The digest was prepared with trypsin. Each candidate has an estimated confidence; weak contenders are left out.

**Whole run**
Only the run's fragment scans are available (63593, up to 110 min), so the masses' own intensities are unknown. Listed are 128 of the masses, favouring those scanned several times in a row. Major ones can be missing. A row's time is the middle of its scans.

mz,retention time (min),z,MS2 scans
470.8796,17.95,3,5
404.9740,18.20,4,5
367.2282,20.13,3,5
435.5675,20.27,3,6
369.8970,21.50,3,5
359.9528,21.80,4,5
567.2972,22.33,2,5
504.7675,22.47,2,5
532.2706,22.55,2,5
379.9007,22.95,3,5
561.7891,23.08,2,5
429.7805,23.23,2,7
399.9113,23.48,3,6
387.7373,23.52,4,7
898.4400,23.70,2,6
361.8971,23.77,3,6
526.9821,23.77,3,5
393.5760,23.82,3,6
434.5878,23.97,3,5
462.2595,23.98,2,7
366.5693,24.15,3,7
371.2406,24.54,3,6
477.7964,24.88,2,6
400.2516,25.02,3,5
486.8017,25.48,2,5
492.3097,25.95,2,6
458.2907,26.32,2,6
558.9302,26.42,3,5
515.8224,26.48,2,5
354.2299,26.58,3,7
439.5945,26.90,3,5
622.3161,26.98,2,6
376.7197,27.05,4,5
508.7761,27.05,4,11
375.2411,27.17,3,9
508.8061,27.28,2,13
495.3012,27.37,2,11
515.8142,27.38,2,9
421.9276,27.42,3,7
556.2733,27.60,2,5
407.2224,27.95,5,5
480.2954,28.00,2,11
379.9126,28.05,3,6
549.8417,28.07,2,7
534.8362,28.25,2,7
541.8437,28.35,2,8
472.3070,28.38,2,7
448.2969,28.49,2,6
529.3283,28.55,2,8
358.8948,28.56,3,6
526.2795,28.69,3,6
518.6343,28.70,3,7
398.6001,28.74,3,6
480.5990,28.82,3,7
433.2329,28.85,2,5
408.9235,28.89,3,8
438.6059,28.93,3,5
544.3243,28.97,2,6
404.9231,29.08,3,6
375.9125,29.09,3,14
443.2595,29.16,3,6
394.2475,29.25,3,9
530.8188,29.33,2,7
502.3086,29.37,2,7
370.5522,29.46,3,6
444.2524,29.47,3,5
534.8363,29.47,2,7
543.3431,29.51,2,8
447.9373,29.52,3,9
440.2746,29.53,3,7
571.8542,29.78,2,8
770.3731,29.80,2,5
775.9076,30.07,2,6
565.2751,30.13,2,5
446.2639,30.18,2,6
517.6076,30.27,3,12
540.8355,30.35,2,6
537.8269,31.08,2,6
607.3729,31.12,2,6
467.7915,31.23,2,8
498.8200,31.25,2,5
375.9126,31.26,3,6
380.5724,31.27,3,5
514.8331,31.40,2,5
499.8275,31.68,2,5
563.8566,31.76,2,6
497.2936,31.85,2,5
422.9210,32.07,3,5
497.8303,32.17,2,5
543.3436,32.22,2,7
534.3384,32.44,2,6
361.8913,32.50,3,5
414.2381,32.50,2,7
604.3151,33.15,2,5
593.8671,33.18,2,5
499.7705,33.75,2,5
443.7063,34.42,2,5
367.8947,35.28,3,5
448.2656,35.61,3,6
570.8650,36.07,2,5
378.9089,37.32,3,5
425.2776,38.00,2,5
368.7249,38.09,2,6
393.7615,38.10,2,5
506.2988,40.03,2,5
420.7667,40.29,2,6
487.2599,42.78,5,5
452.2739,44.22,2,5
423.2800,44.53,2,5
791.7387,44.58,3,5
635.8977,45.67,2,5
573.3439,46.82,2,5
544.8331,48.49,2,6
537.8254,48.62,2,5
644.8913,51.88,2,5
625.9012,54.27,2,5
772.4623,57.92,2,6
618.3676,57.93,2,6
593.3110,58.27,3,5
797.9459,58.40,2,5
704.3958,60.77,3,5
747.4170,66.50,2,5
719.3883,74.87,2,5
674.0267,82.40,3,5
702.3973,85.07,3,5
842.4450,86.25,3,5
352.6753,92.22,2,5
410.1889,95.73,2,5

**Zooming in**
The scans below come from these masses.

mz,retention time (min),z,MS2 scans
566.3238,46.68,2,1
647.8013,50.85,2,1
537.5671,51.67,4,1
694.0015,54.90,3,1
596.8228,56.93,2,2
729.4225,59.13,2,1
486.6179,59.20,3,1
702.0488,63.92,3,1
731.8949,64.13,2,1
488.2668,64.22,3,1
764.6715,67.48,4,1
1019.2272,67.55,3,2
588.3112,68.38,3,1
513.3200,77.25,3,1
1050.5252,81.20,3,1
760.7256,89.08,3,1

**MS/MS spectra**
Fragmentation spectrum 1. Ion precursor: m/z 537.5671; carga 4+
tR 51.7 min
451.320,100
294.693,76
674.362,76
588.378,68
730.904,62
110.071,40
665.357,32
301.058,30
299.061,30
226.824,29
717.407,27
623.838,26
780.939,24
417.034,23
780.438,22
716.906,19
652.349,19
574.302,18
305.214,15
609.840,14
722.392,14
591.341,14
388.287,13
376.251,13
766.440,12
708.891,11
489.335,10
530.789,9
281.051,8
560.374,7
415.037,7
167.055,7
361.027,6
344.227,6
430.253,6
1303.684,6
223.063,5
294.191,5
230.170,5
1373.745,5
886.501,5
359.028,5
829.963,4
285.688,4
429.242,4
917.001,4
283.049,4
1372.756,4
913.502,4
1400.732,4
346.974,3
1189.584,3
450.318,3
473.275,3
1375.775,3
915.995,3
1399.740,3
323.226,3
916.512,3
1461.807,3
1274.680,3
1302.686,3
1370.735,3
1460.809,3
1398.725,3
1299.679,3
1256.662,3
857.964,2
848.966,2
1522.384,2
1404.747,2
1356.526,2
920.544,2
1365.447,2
Ranking: {"[TMTpro]-AIANDRDSVTLVHK[TMTpro]": 0.99}
Fragment ions:
m/z 110.071: imm(H)
m/z 294.693: y2 2+
m/z 305.214: tag ion
m/z 344.227: y3 2+
m/z 376.251: b1
m/z 451.320: y1
m/z 473.275: b6 2+
m/z 489.335: b2
m/z 530.789: b7 2+
m/z 560.374: b3
m/z 574.302: b8 2+
m/z 588.378: y2
m/z 591.341: y13 3+
m/z 623.838: b9 2+
m/z 665.357: b10-H2O 2+
m/z 674.362: b10 2+
m/z 722.392: b11-NH3 2+
m/z 730.904: b11 2+
m/z 780.438: b12 2+
m/z 780.939: b12 2+ isotope
m/z 829.963: y12 2+
m/z 848.966: b13 2+
m/z 886.501: y13 2+
m/z 1460.809: b11
m/z 1461.807: b11 isotope

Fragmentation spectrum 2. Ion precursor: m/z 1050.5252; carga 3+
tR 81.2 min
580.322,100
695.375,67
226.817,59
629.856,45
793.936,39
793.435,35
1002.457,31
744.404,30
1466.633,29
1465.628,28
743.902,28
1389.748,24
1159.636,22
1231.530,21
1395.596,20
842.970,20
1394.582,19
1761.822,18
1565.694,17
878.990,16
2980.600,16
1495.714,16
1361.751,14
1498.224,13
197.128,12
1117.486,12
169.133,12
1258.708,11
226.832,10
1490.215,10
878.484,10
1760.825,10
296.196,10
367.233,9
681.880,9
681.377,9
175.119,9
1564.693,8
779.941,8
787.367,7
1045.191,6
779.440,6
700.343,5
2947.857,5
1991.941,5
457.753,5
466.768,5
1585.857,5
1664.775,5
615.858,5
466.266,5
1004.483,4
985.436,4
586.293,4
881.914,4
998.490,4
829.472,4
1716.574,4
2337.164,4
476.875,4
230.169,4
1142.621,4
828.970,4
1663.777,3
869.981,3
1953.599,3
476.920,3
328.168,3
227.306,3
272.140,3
Ranking: {"[TMTpro]-NNRLELDVMPVVAYNDSQSNYTFR": 0.99}
Fragment ions:
m/z 169.133: int PV-CO
m/z 175.119: y1
m/z 197.128: int PV
m/z 296.196: int PVV
m/z 328.168: int VMP
m/z 367.233: int PVVA
m/z 457.753: b5-NH3 2+
m/z 466.266: b5 2+
m/z 466.768: b5 2+ isotope
m/z 580.322: b7 2+
m/z 586.293: y4
m/z 629.856: b8 2+
m/z 695.375: b9 2+
m/z 700.343: y5
m/z 743.902: b10 2+
m/z 744.404: b10 2+ isotope
m/z 787.367: y6
m/z 793.435: b11 2+
m/z 793.936: b11 2+ isotope
m/z 842.970: b12 2+
m/z 869.981: b13-NH3 2+
m/z 878.484: b13 2+
m/z 878.990: b13 2+ isotope
m/z 985.436: y8-NH3
m/z 1002.457: y8
m/z 1117.486: y9
m/z 1142.621: b7-NH3
m/z 1159.636: b7
m/z 1231.530: y10
m/z 1258.708: b8
m/z 1361.751: a9
m/z 1389.748: b9
m/z 1394.582: y11
m/z 1395.596: y11 isotope
m/z 1465.628: y12
m/z 1466.633: y12 isotope
m/z 1564.693: y13
m/z 1585.857: b11
m/z 1663.777: y14
m/z 1664.775: y14 isotope
m/z 1760.825: y15
m/z 1761.822: y15 isotope

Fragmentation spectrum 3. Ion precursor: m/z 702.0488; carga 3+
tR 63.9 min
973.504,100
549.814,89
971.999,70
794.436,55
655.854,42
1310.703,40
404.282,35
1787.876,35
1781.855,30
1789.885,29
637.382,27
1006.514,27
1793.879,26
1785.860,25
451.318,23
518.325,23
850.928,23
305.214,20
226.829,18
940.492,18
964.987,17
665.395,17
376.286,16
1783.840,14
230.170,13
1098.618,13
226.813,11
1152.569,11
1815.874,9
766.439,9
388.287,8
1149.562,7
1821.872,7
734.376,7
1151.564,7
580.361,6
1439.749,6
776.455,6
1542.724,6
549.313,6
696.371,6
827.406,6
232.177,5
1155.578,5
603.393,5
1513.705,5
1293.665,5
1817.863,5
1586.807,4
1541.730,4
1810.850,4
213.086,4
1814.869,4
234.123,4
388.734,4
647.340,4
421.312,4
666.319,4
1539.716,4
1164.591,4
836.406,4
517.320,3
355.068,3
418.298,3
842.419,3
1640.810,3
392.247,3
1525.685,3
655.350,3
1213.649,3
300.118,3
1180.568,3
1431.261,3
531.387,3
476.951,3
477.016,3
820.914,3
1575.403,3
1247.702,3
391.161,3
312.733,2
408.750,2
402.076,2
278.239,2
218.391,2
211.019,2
Ranking: {"[TMTpro]-VNFEPDSAFRGEK[TMTpro]": 0.99}
Fragment ions:
m/z 213.086: int PD
m/z 300.118: int PDS
m/z 305.214: tag ion
m/z 376.286: a1
m/z 388.734: y4-NH3 2+
m/z 391.161: int NFE
m/z 404.282: b1
m/z 451.318: y1
m/z 518.325: b2
m/z 549.814: y7 2+
m/z 580.361: y2
m/z 637.382: y3
m/z 647.340: y9-NH3 2+
m/z 655.854: y9 2+
m/z 665.395: b3
m/z 696.371: parent-NH3 3+
m/z 734.376: b10 2+
m/z 766.439: a4
m/z 776.455: y4-NH3
m/z 794.436: b4
m/z 827.406: b12 2+
m/z 842.419: y12-NH3 2+
m/z 850.928: y12 2+
m/z 1006.514: b6
m/z 1098.618: y7
m/z 1164.591: b8
m/z 1213.649: y8
m/z 1310.703: y9
m/z 1439.749: y10
m/z 1586.807: y11

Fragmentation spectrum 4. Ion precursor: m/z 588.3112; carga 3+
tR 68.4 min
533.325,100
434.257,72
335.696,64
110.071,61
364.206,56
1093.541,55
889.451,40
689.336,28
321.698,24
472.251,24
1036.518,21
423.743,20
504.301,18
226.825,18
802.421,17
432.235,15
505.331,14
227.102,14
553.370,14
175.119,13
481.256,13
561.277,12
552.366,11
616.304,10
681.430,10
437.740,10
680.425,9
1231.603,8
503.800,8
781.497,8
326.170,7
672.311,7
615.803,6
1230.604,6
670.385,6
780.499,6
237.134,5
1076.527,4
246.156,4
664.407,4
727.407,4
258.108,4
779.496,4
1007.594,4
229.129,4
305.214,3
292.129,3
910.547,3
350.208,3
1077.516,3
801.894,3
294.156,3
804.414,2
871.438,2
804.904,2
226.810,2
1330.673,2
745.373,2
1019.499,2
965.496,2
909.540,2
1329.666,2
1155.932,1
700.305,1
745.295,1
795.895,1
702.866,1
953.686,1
Ranking: {"[TMTpro]-EVHGFSIQEWAR": 0.99}
Fragment ions:
m/z 110.071: imm(H)
m/z 175.119: y1
m/z 229.129: y2-NH3
m/z 237.134: int VH
m/z 246.156: y2
m/z 258.108: int QE
m/z 292.129: int GFS
m/z 294.156: int VHG
m/z 305.214: tag ion
m/z 335.696: b3 2+
m/z 364.206: b4 2+
m/z 432.235: y3
m/z 434.257: b1
m/z 437.740: b5 2+
m/z 472.251: b6-H2O 2+
m/z 481.256: b6 2+
m/z 505.331: a2
m/z 533.325: b2
m/z 561.277: y4
m/z 615.803: y10 2+
m/z 670.385: b3
m/z 672.311: y5-NH3
m/z 689.336: y5
m/z 727.407: b4
m/z 802.421: y6
m/z 871.438: y7-H2O
m/z 889.451: y7
m/z 1019.499: y8-NH3
m/z 1036.518: y8
m/z 1093.541: y9
m/z 1230.604: y10
m/z 1231.603: y10 isotope
m/z 1329.666: y11
m/z 1330.673: y11 isotope

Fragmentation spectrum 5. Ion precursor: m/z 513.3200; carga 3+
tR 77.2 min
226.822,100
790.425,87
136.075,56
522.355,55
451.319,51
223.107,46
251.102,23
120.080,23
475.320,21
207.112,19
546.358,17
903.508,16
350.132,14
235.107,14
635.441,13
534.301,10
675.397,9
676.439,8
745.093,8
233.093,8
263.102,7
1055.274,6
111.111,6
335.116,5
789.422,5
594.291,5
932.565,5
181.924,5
Ranking: {"[TMTpro]-GIAEDLLAK[TMTpro]": 0.98}
Fragment ions:
m/z 451.319: y1
m/z 475.320: b2
m/z 522.355: y2
m/z 546.358: b3
m/z 635.441: y3
m/z 675.397: b4
m/z 790.425: b5
m/z 903.508: b6

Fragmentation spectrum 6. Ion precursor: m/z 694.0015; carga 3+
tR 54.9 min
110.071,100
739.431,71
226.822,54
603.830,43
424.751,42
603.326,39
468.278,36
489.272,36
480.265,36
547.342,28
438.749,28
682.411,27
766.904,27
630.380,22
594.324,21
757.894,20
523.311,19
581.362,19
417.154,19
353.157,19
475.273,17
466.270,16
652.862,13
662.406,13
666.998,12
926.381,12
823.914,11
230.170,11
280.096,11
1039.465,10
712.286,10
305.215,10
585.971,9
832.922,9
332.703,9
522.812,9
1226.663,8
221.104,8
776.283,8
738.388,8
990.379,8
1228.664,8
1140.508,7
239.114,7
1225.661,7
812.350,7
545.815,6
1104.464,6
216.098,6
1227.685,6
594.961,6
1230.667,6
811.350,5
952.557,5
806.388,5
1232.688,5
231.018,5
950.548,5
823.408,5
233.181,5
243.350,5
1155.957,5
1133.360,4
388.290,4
Ranking: {"[TMTpro]-YITGHTLDVNGGMHM[Oxidation]N": 0.99}
Fragment ions:
m/z 110.071: imm(H)
m/z 216.098: y2-CH4SO
m/z 221.104: int HT-H2O
m/z 239.114: int HT
m/z 280.096: y2
m/z 305.215: tag ion
m/z 353.157: y3-CH4SO
m/z 417.154: y3
m/z 438.749: b5 2+
m/z 468.278: b1
m/z 480.265: b6-H2O 2+
m/z 489.272: b6 2+
m/z 545.815: b7 2+
m/z 581.362: b2
m/z 594.324: b8-H2O 2+
m/z 603.326: b8 2+
m/z 603.830: b8 2+ isotope
m/z 652.862: b9 2+
m/z 682.411: b3
m/z 712.286: y7-CH4SO
m/z 738.388: b11 2+
m/z 739.431: b4
m/z 757.894: b12-H2O 2+
m/z 766.904: b12 2+
m/z 776.283: y7
m/z 811.350: y8-CH4SO
m/z 823.914: b13-NH3 2+
m/z 926.381: y9-CH4SO
m/z 990.379: y9
m/z 1039.465: y10-CH4SO
m/z 1140.508: y11-CH4SO

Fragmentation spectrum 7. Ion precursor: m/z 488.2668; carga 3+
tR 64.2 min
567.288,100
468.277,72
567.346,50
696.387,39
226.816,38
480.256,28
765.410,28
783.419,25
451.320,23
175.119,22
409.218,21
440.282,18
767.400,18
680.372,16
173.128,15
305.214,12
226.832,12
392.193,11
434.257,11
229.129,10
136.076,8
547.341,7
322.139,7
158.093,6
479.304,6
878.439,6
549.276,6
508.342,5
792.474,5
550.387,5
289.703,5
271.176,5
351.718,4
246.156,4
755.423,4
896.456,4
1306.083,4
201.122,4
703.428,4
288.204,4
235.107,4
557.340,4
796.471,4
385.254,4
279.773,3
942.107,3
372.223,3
Ranking: {"[TMTpro]-YVESLSAYAR": 0.99}
Fragment ions:
m/z 136.076: imm(Y)
m/z 158.093: y1-NH3
m/z 173.128: int SL-CO
m/z 175.119: y1
m/z 201.122: int SL
m/z 229.129: y2-NH3
m/z 235.107: int AY
m/z 246.156: y2
m/z 305.214: tag ion
m/z 322.139: int SAY
m/z 392.193: y3-NH3
m/z 409.218: y3
m/z 440.282: a1
m/z 468.277: b1
m/z 480.256: y4
m/z 549.276: y5-H2O
m/z 567.288: y5
m/z 567.346: b2
m/z 680.372: y6
m/z 696.387: b3
m/z 755.423: a4
m/z 765.410: b4-H2O
m/z 767.400: y7
m/z 783.419: b4
m/z 878.439: y8-H2O

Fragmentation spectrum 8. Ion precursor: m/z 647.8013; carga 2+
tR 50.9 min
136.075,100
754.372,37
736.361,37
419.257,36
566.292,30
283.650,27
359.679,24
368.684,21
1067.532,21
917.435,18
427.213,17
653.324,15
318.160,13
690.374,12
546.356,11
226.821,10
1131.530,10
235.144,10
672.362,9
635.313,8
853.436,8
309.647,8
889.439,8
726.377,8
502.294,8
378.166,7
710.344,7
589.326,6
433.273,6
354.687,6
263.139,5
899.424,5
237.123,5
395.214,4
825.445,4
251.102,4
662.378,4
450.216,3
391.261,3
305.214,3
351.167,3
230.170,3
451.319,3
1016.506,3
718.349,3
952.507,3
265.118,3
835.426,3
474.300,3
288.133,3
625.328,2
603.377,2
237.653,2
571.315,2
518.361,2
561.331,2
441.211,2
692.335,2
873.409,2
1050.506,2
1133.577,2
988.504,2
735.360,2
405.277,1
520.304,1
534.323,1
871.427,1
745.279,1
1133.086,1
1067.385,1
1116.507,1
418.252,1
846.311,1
Ranking: no peptide assigned

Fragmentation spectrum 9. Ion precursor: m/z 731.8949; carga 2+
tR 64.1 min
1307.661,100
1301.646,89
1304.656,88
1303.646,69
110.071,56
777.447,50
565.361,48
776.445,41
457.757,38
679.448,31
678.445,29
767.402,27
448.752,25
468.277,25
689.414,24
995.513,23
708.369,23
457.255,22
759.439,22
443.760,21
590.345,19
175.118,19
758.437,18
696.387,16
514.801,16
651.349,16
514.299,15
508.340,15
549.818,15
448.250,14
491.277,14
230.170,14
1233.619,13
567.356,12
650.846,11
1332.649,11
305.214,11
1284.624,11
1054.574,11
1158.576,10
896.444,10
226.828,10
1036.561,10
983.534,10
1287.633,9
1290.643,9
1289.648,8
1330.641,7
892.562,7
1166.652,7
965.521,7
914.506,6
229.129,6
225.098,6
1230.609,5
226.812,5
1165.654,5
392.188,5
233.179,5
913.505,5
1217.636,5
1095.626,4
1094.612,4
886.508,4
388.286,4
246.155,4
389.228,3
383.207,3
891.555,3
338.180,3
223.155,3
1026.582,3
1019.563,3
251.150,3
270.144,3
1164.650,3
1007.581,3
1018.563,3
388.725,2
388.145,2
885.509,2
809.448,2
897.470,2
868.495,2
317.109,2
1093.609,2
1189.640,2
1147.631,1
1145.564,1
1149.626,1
Same neutral mass as scan 7, in a different charge state and at about the same time. Recurring here: that scan's b1, b3, y1, y2 and y7.
Ranking: {"[TMTpro]-YVESLSAYAR": 0.90}
Fragment ions:
m/z 175.118: y1
m/z 229.129: y2-NH3
m/z 246.155: y2
m/z 305.214: tag ion
m/z 392.188: y3-NH3
m/z 468.277: b1
m/z 696.387: b3
m/z 767.402: y7
m/z 896.444: y8
m/z 965.521: b6-H2O
m/z 983.534: b6
m/z 995.513: y9
m/z 1036.561: b7-H2O
m/z 1054.574: b7
m/z 1189.640: a8
m/z 1217.636: b8
Likely co-fragmented peptide: [TMTpro]-GEVVSHIASDNVLGGK[TMTpro] (3+), giving b2 491.277, y2 508.340, y3 565.361, b3 590.345, y4 678.445, b4 689.414, b5 776.445, y6 891.555, b6 913.505, b7 1026.582, y8 1093.609, y9 1164.650

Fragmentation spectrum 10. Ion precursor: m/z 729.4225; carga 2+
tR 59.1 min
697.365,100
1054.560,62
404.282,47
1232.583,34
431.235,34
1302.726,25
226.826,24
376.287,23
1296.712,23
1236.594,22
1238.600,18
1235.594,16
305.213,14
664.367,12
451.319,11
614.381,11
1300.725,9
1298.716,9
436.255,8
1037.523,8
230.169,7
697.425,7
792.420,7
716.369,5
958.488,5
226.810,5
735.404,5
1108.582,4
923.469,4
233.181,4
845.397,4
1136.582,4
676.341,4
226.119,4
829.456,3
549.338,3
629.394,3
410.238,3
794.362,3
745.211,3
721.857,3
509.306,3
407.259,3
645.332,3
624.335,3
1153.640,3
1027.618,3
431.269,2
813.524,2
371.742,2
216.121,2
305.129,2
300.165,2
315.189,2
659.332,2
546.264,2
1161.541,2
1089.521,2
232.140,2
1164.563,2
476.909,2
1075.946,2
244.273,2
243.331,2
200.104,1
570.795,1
Ranking: {"[TMTpro]-VPQLAVDAQGR": 0.99}
Fragment ions:
m/z 232.140: y2
m/z 305.213: tag ion
m/z 376.287: a1
m/z 404.282: b1
m/z 410.238: int PQLA
m/z 431.235: y4
m/z 509.306: int PQLAV
m/z 546.264: y5
m/z 624.335: int PQLAVD
m/z 629.394: b3
m/z 645.332: y6
m/z 716.369: y7
m/z 813.524: b5
m/z 829.456: y8
m/z 1027.618: b7
m/z 1037.523: y10-NH3
m/z 1054.560: y10
Likely co-fragmented peptide: [TMTpro]-MLDAGMNVM[Oxidation]R (2+), giving b2 549.338, b3 664.367, b4 735.404, b5 792.420, y7 794.362, b6 923.469, b8 1136.582

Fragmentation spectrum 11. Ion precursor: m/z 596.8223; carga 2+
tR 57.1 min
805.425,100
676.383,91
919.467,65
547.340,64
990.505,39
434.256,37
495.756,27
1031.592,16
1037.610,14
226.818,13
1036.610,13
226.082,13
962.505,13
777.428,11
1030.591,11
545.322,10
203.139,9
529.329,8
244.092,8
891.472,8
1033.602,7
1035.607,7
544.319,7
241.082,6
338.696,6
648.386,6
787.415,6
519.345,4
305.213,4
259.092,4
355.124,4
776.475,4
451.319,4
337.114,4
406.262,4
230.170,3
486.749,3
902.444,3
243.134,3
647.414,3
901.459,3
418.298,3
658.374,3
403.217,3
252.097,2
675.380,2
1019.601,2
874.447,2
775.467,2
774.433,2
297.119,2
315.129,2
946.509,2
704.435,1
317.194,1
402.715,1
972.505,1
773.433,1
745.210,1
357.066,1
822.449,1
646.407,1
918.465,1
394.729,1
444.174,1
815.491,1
Ranking: {"[TMTpro]-ELEENAIA": 0.99}
Fragment ions:
m/z 203.139: y2
m/z 226.082: int EN-H2O
m/z 241.082: int EE-H2O
m/z 243.134: int LE
m/z 244.092: int EN
m/z 259.092: int EE
m/z 297.119: int ENA-H2O
m/z 305.213: tag ion
m/z 315.129: int ENA
m/z 406.262: a1
m/z 434.256: b1
m/z 444.174: int EENA
m/z 519.345: a2
m/z 529.329: b2-H2O
m/z 547.340: b2
m/z 648.386: a3
m/z 658.374: b3-H2O
m/z 676.383: b3
m/z 777.428: a4
m/z 787.415: b4-H2O
m/z 805.425: b4
m/z 891.472: a5
m/z 901.459: b5-H2O
m/z 902.444: b5-NH3
m/z 919.467: b5
m/z 962.505: a6
m/z 990.505: b6

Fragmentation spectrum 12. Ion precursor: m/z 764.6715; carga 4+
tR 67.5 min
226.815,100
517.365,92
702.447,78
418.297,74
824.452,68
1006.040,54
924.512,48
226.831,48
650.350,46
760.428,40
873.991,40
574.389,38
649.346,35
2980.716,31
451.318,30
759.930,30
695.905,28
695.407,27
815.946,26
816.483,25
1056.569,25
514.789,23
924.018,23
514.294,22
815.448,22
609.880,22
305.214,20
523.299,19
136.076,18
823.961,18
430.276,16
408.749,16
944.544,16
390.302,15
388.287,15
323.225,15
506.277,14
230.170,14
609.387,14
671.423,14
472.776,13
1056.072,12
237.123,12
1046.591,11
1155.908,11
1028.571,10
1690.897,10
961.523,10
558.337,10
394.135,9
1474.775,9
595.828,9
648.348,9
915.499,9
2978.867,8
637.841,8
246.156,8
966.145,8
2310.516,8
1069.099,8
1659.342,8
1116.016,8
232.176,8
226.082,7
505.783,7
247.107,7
Ranking: {"[TMTpro]-LVGQNQTYTVQ[Deamidated]EGDK[TMTpro]NLQAIAR": 0.50, "[TMTpro]-LVGQNQTYTVQEGDK[TMTpro]N[Deamidated]LQAIAR": 0.45}
Fragment ions (first sequence):
m/z 136.076: imm(Y)
m/z 246.156: y2
m/z 305.214: tag ion
m/z 390.302: a1
m/z 418.297: b1
m/z 430.276: y4
m/z 517.365: b2
m/z 558.337: y5
m/z 574.389: b3
m/z 609.387: y8 2+
m/z 671.423: y6
m/z 695.407: y10 2+
m/z 695.905: y10 2+ isotope
m/z 702.447: b4
m/z 759.930: y11 2+
m/z 760.428: y11 2+ isotope
m/z 815.448: y12-H2O 2+
m/z 815.946: y12-NH3 2+
m/z 816.483: b5
m/z 824.452: y12 2+
m/z 873.991: y13 2+
m/z 915.499: y14-H2O 2+
m/z 924.512: y14 2+
m/z 944.544: b6
m/z 1006.040: y15 2+
m/z 1028.571: b7-NH3
m/z 1056.569: y16 2+

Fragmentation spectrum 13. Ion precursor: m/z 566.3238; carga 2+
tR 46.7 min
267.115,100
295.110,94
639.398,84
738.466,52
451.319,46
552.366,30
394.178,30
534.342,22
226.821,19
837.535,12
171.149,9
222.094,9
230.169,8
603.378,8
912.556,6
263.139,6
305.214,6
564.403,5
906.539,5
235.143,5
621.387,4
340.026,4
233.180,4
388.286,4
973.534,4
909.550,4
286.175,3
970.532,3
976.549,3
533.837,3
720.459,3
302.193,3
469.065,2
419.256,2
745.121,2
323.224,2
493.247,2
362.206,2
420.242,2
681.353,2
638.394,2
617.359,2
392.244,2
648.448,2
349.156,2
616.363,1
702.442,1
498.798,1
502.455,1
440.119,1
Ranking: {"MYVVSTK[TMTpro]": 0.98}
Fragment ions:
m/z 235.143: int YV-CO
m/z 263.139: int YV
m/z 267.115: a2
m/z 286.175: int VVS
m/z 295.110: b2
m/z 305.214: tag ion
m/z 362.206: int YVV
m/z 394.178: b3
m/z 451.319: y1
m/z 493.247: b4
m/z 552.366: y2
m/z 621.387: y3-H2O
m/z 639.398: y3
m/z 720.459: y4-H2O
m/z 738.466: y4
m/z 837.535: y5

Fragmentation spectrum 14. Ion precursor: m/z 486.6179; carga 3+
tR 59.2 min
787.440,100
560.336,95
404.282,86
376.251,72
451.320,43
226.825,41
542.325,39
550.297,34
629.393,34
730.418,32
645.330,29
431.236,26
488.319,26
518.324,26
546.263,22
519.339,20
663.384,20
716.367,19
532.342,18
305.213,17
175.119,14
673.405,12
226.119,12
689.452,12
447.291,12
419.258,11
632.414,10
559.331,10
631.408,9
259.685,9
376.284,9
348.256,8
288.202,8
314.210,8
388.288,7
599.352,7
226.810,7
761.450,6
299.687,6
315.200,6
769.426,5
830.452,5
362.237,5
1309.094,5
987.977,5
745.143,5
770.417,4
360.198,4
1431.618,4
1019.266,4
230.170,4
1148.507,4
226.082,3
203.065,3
Same neutral mass as scan 10, in a different charge state and at about the same time. Shared peaks include that scan's b1, b3, y4, y5, y6 and y7.
Ranking: {"[TMTpro]-VPQLAVDAQGR": 0.99}
Fragment ions:
m/z 175.119: y1
m/z 305.213: tag ion
m/z 360.198: y3
m/z 376.284: a1
m/z 404.282: b1
m/z 431.236: y4
m/z 546.263: y5
m/z 629.393: b3
m/z 645.330: y6
m/z 716.367: y7

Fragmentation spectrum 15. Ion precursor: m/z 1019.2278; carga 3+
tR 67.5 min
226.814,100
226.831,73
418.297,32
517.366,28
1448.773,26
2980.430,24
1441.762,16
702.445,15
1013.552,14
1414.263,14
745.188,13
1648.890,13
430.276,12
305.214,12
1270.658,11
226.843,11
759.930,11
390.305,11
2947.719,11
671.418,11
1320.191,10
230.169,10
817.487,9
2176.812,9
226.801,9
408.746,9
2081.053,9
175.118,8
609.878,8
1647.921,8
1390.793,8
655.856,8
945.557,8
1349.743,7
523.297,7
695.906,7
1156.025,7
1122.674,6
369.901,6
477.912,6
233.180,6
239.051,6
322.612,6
Ranking: {"[TMTpro]-LVGQNQTYTVQEGDK[TMTpro]N[Deamidated]LQAIAR": 0.85}
Fragment ions:
m/z 175.118: y1
m/z 305.214: tag ion
m/z 390.305: a1
m/z 418.297: b1
m/z 430.276: y4
m/z 517.366: b2
m/z 609.878: y8 2+
m/z 671.418: y6
m/z 695.906: y10 2+
m/z 702.445: b4
m/z 1013.552: parent-NH3 3+
m/z 1390.793: y10

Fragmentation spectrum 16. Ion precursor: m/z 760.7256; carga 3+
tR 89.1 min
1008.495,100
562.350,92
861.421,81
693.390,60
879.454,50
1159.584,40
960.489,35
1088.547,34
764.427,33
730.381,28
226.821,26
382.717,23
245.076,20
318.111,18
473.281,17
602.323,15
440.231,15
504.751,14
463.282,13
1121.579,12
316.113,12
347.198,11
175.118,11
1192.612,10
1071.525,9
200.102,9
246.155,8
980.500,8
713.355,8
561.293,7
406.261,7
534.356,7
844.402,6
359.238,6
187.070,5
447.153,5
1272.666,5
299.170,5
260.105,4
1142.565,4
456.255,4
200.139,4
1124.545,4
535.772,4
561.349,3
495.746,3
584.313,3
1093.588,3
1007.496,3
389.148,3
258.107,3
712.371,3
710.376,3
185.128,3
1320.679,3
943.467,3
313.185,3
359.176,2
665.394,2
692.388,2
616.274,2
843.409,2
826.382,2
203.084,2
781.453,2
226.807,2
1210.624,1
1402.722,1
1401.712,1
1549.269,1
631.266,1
Ranking: {"[TMTpro]-TGVMADEIAQVMQENLAR": 0.99}
Fragment ions:
m/z 175.118: y1
m/z 185.128: int IA
m/z 187.070: int AD
m/z 200.102: int AQ
m/z 203.084: int MA
m/z 245.076: int DE
m/z 246.155: y2
m/z 258.107: int QE
m/z 260.105: int MQ
m/z 299.170: int AQV
m/z 313.185: int IAQ
m/z 316.113: int ADE
m/z 318.111: int MAD
m/z 359.176: int QVM
m/z 359.238: y3
m/z 389.148: int MQE
m/z 406.261: b1
m/z 447.153: int MADE
m/z 456.255: y4-NH3
m/z 463.282: b2
m/z 473.281: y4
m/z 534.356: a3
m/z 535.772: y9-H2O 2+
m/z 562.350: b3
m/z 584.313: y5-H2O
m/z 602.323: y5
m/z 665.394: a4
m/z 693.390: b4
m/z 712.371: y6-H2O
m/z 713.355: y6-NH3
m/z 730.381: y6
m/z 764.427: b5
m/z 843.409: y7-H2O
m/z 844.402: y7-NH3
m/z 861.421: y7
m/z 879.454: b6
m/z 943.467: y8-NH3
m/z 960.489: y8
m/z 980.500: a7
m/z 1008.495: b7
m/z 1071.525: y9-NH3
m/z 1088.547: y9
m/z 1093.588: a8
m/z 1121.579: b8
m/z 1142.565: y10-NH3
m/z 1159.584: y10
m/z 1192.612: b9
m/z 1272.666: y11
m/z 1320.679: b10
m/z 1401.712: y12
m/z 1402.722: b11-NH3

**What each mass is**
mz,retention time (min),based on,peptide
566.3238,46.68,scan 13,MYVVSTK[TMTpro]
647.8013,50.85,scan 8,not assigned
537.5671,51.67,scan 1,[TMTpro]-AIANDRDSVTLVHK[TMTpro]
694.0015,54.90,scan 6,[TMTpro]-YITGHTLDVNGGMHM[Oxidation]N
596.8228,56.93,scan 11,[TMTpro]-ELEENAIA
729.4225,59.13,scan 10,[TMTpro]-VPQLAVDAQGR
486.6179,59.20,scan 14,[TMTpro]-VPQLAVDAQGR
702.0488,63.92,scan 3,[TMTpro]-VNFEPDSAFRGEK[TMTpro]
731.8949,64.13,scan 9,[TMTpro]-YVESLSAYAR
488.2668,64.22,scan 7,[TMTpro]-YVESLSAYAR
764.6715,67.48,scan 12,[TMTpro]-LVGQNQTYTVQ[Deamidated]EGDK[TMTpro]NLQAIAR (site uncertain)
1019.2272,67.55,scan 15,[TMTpro]-LVGQNQTYTVQEGDK[TMTpro]N[Deamidated]LQAIAR
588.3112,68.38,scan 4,[TMTpro]-EVHGFSIQEWAR
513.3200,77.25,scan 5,[TMTpro]-GIAEDLLAK[TMTpro]
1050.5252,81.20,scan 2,[TMTpro]-NNRLELDVMPVVAYNDSQSNYTFR
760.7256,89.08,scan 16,[TMTpro]-TGVMADEIAQVMQENLAR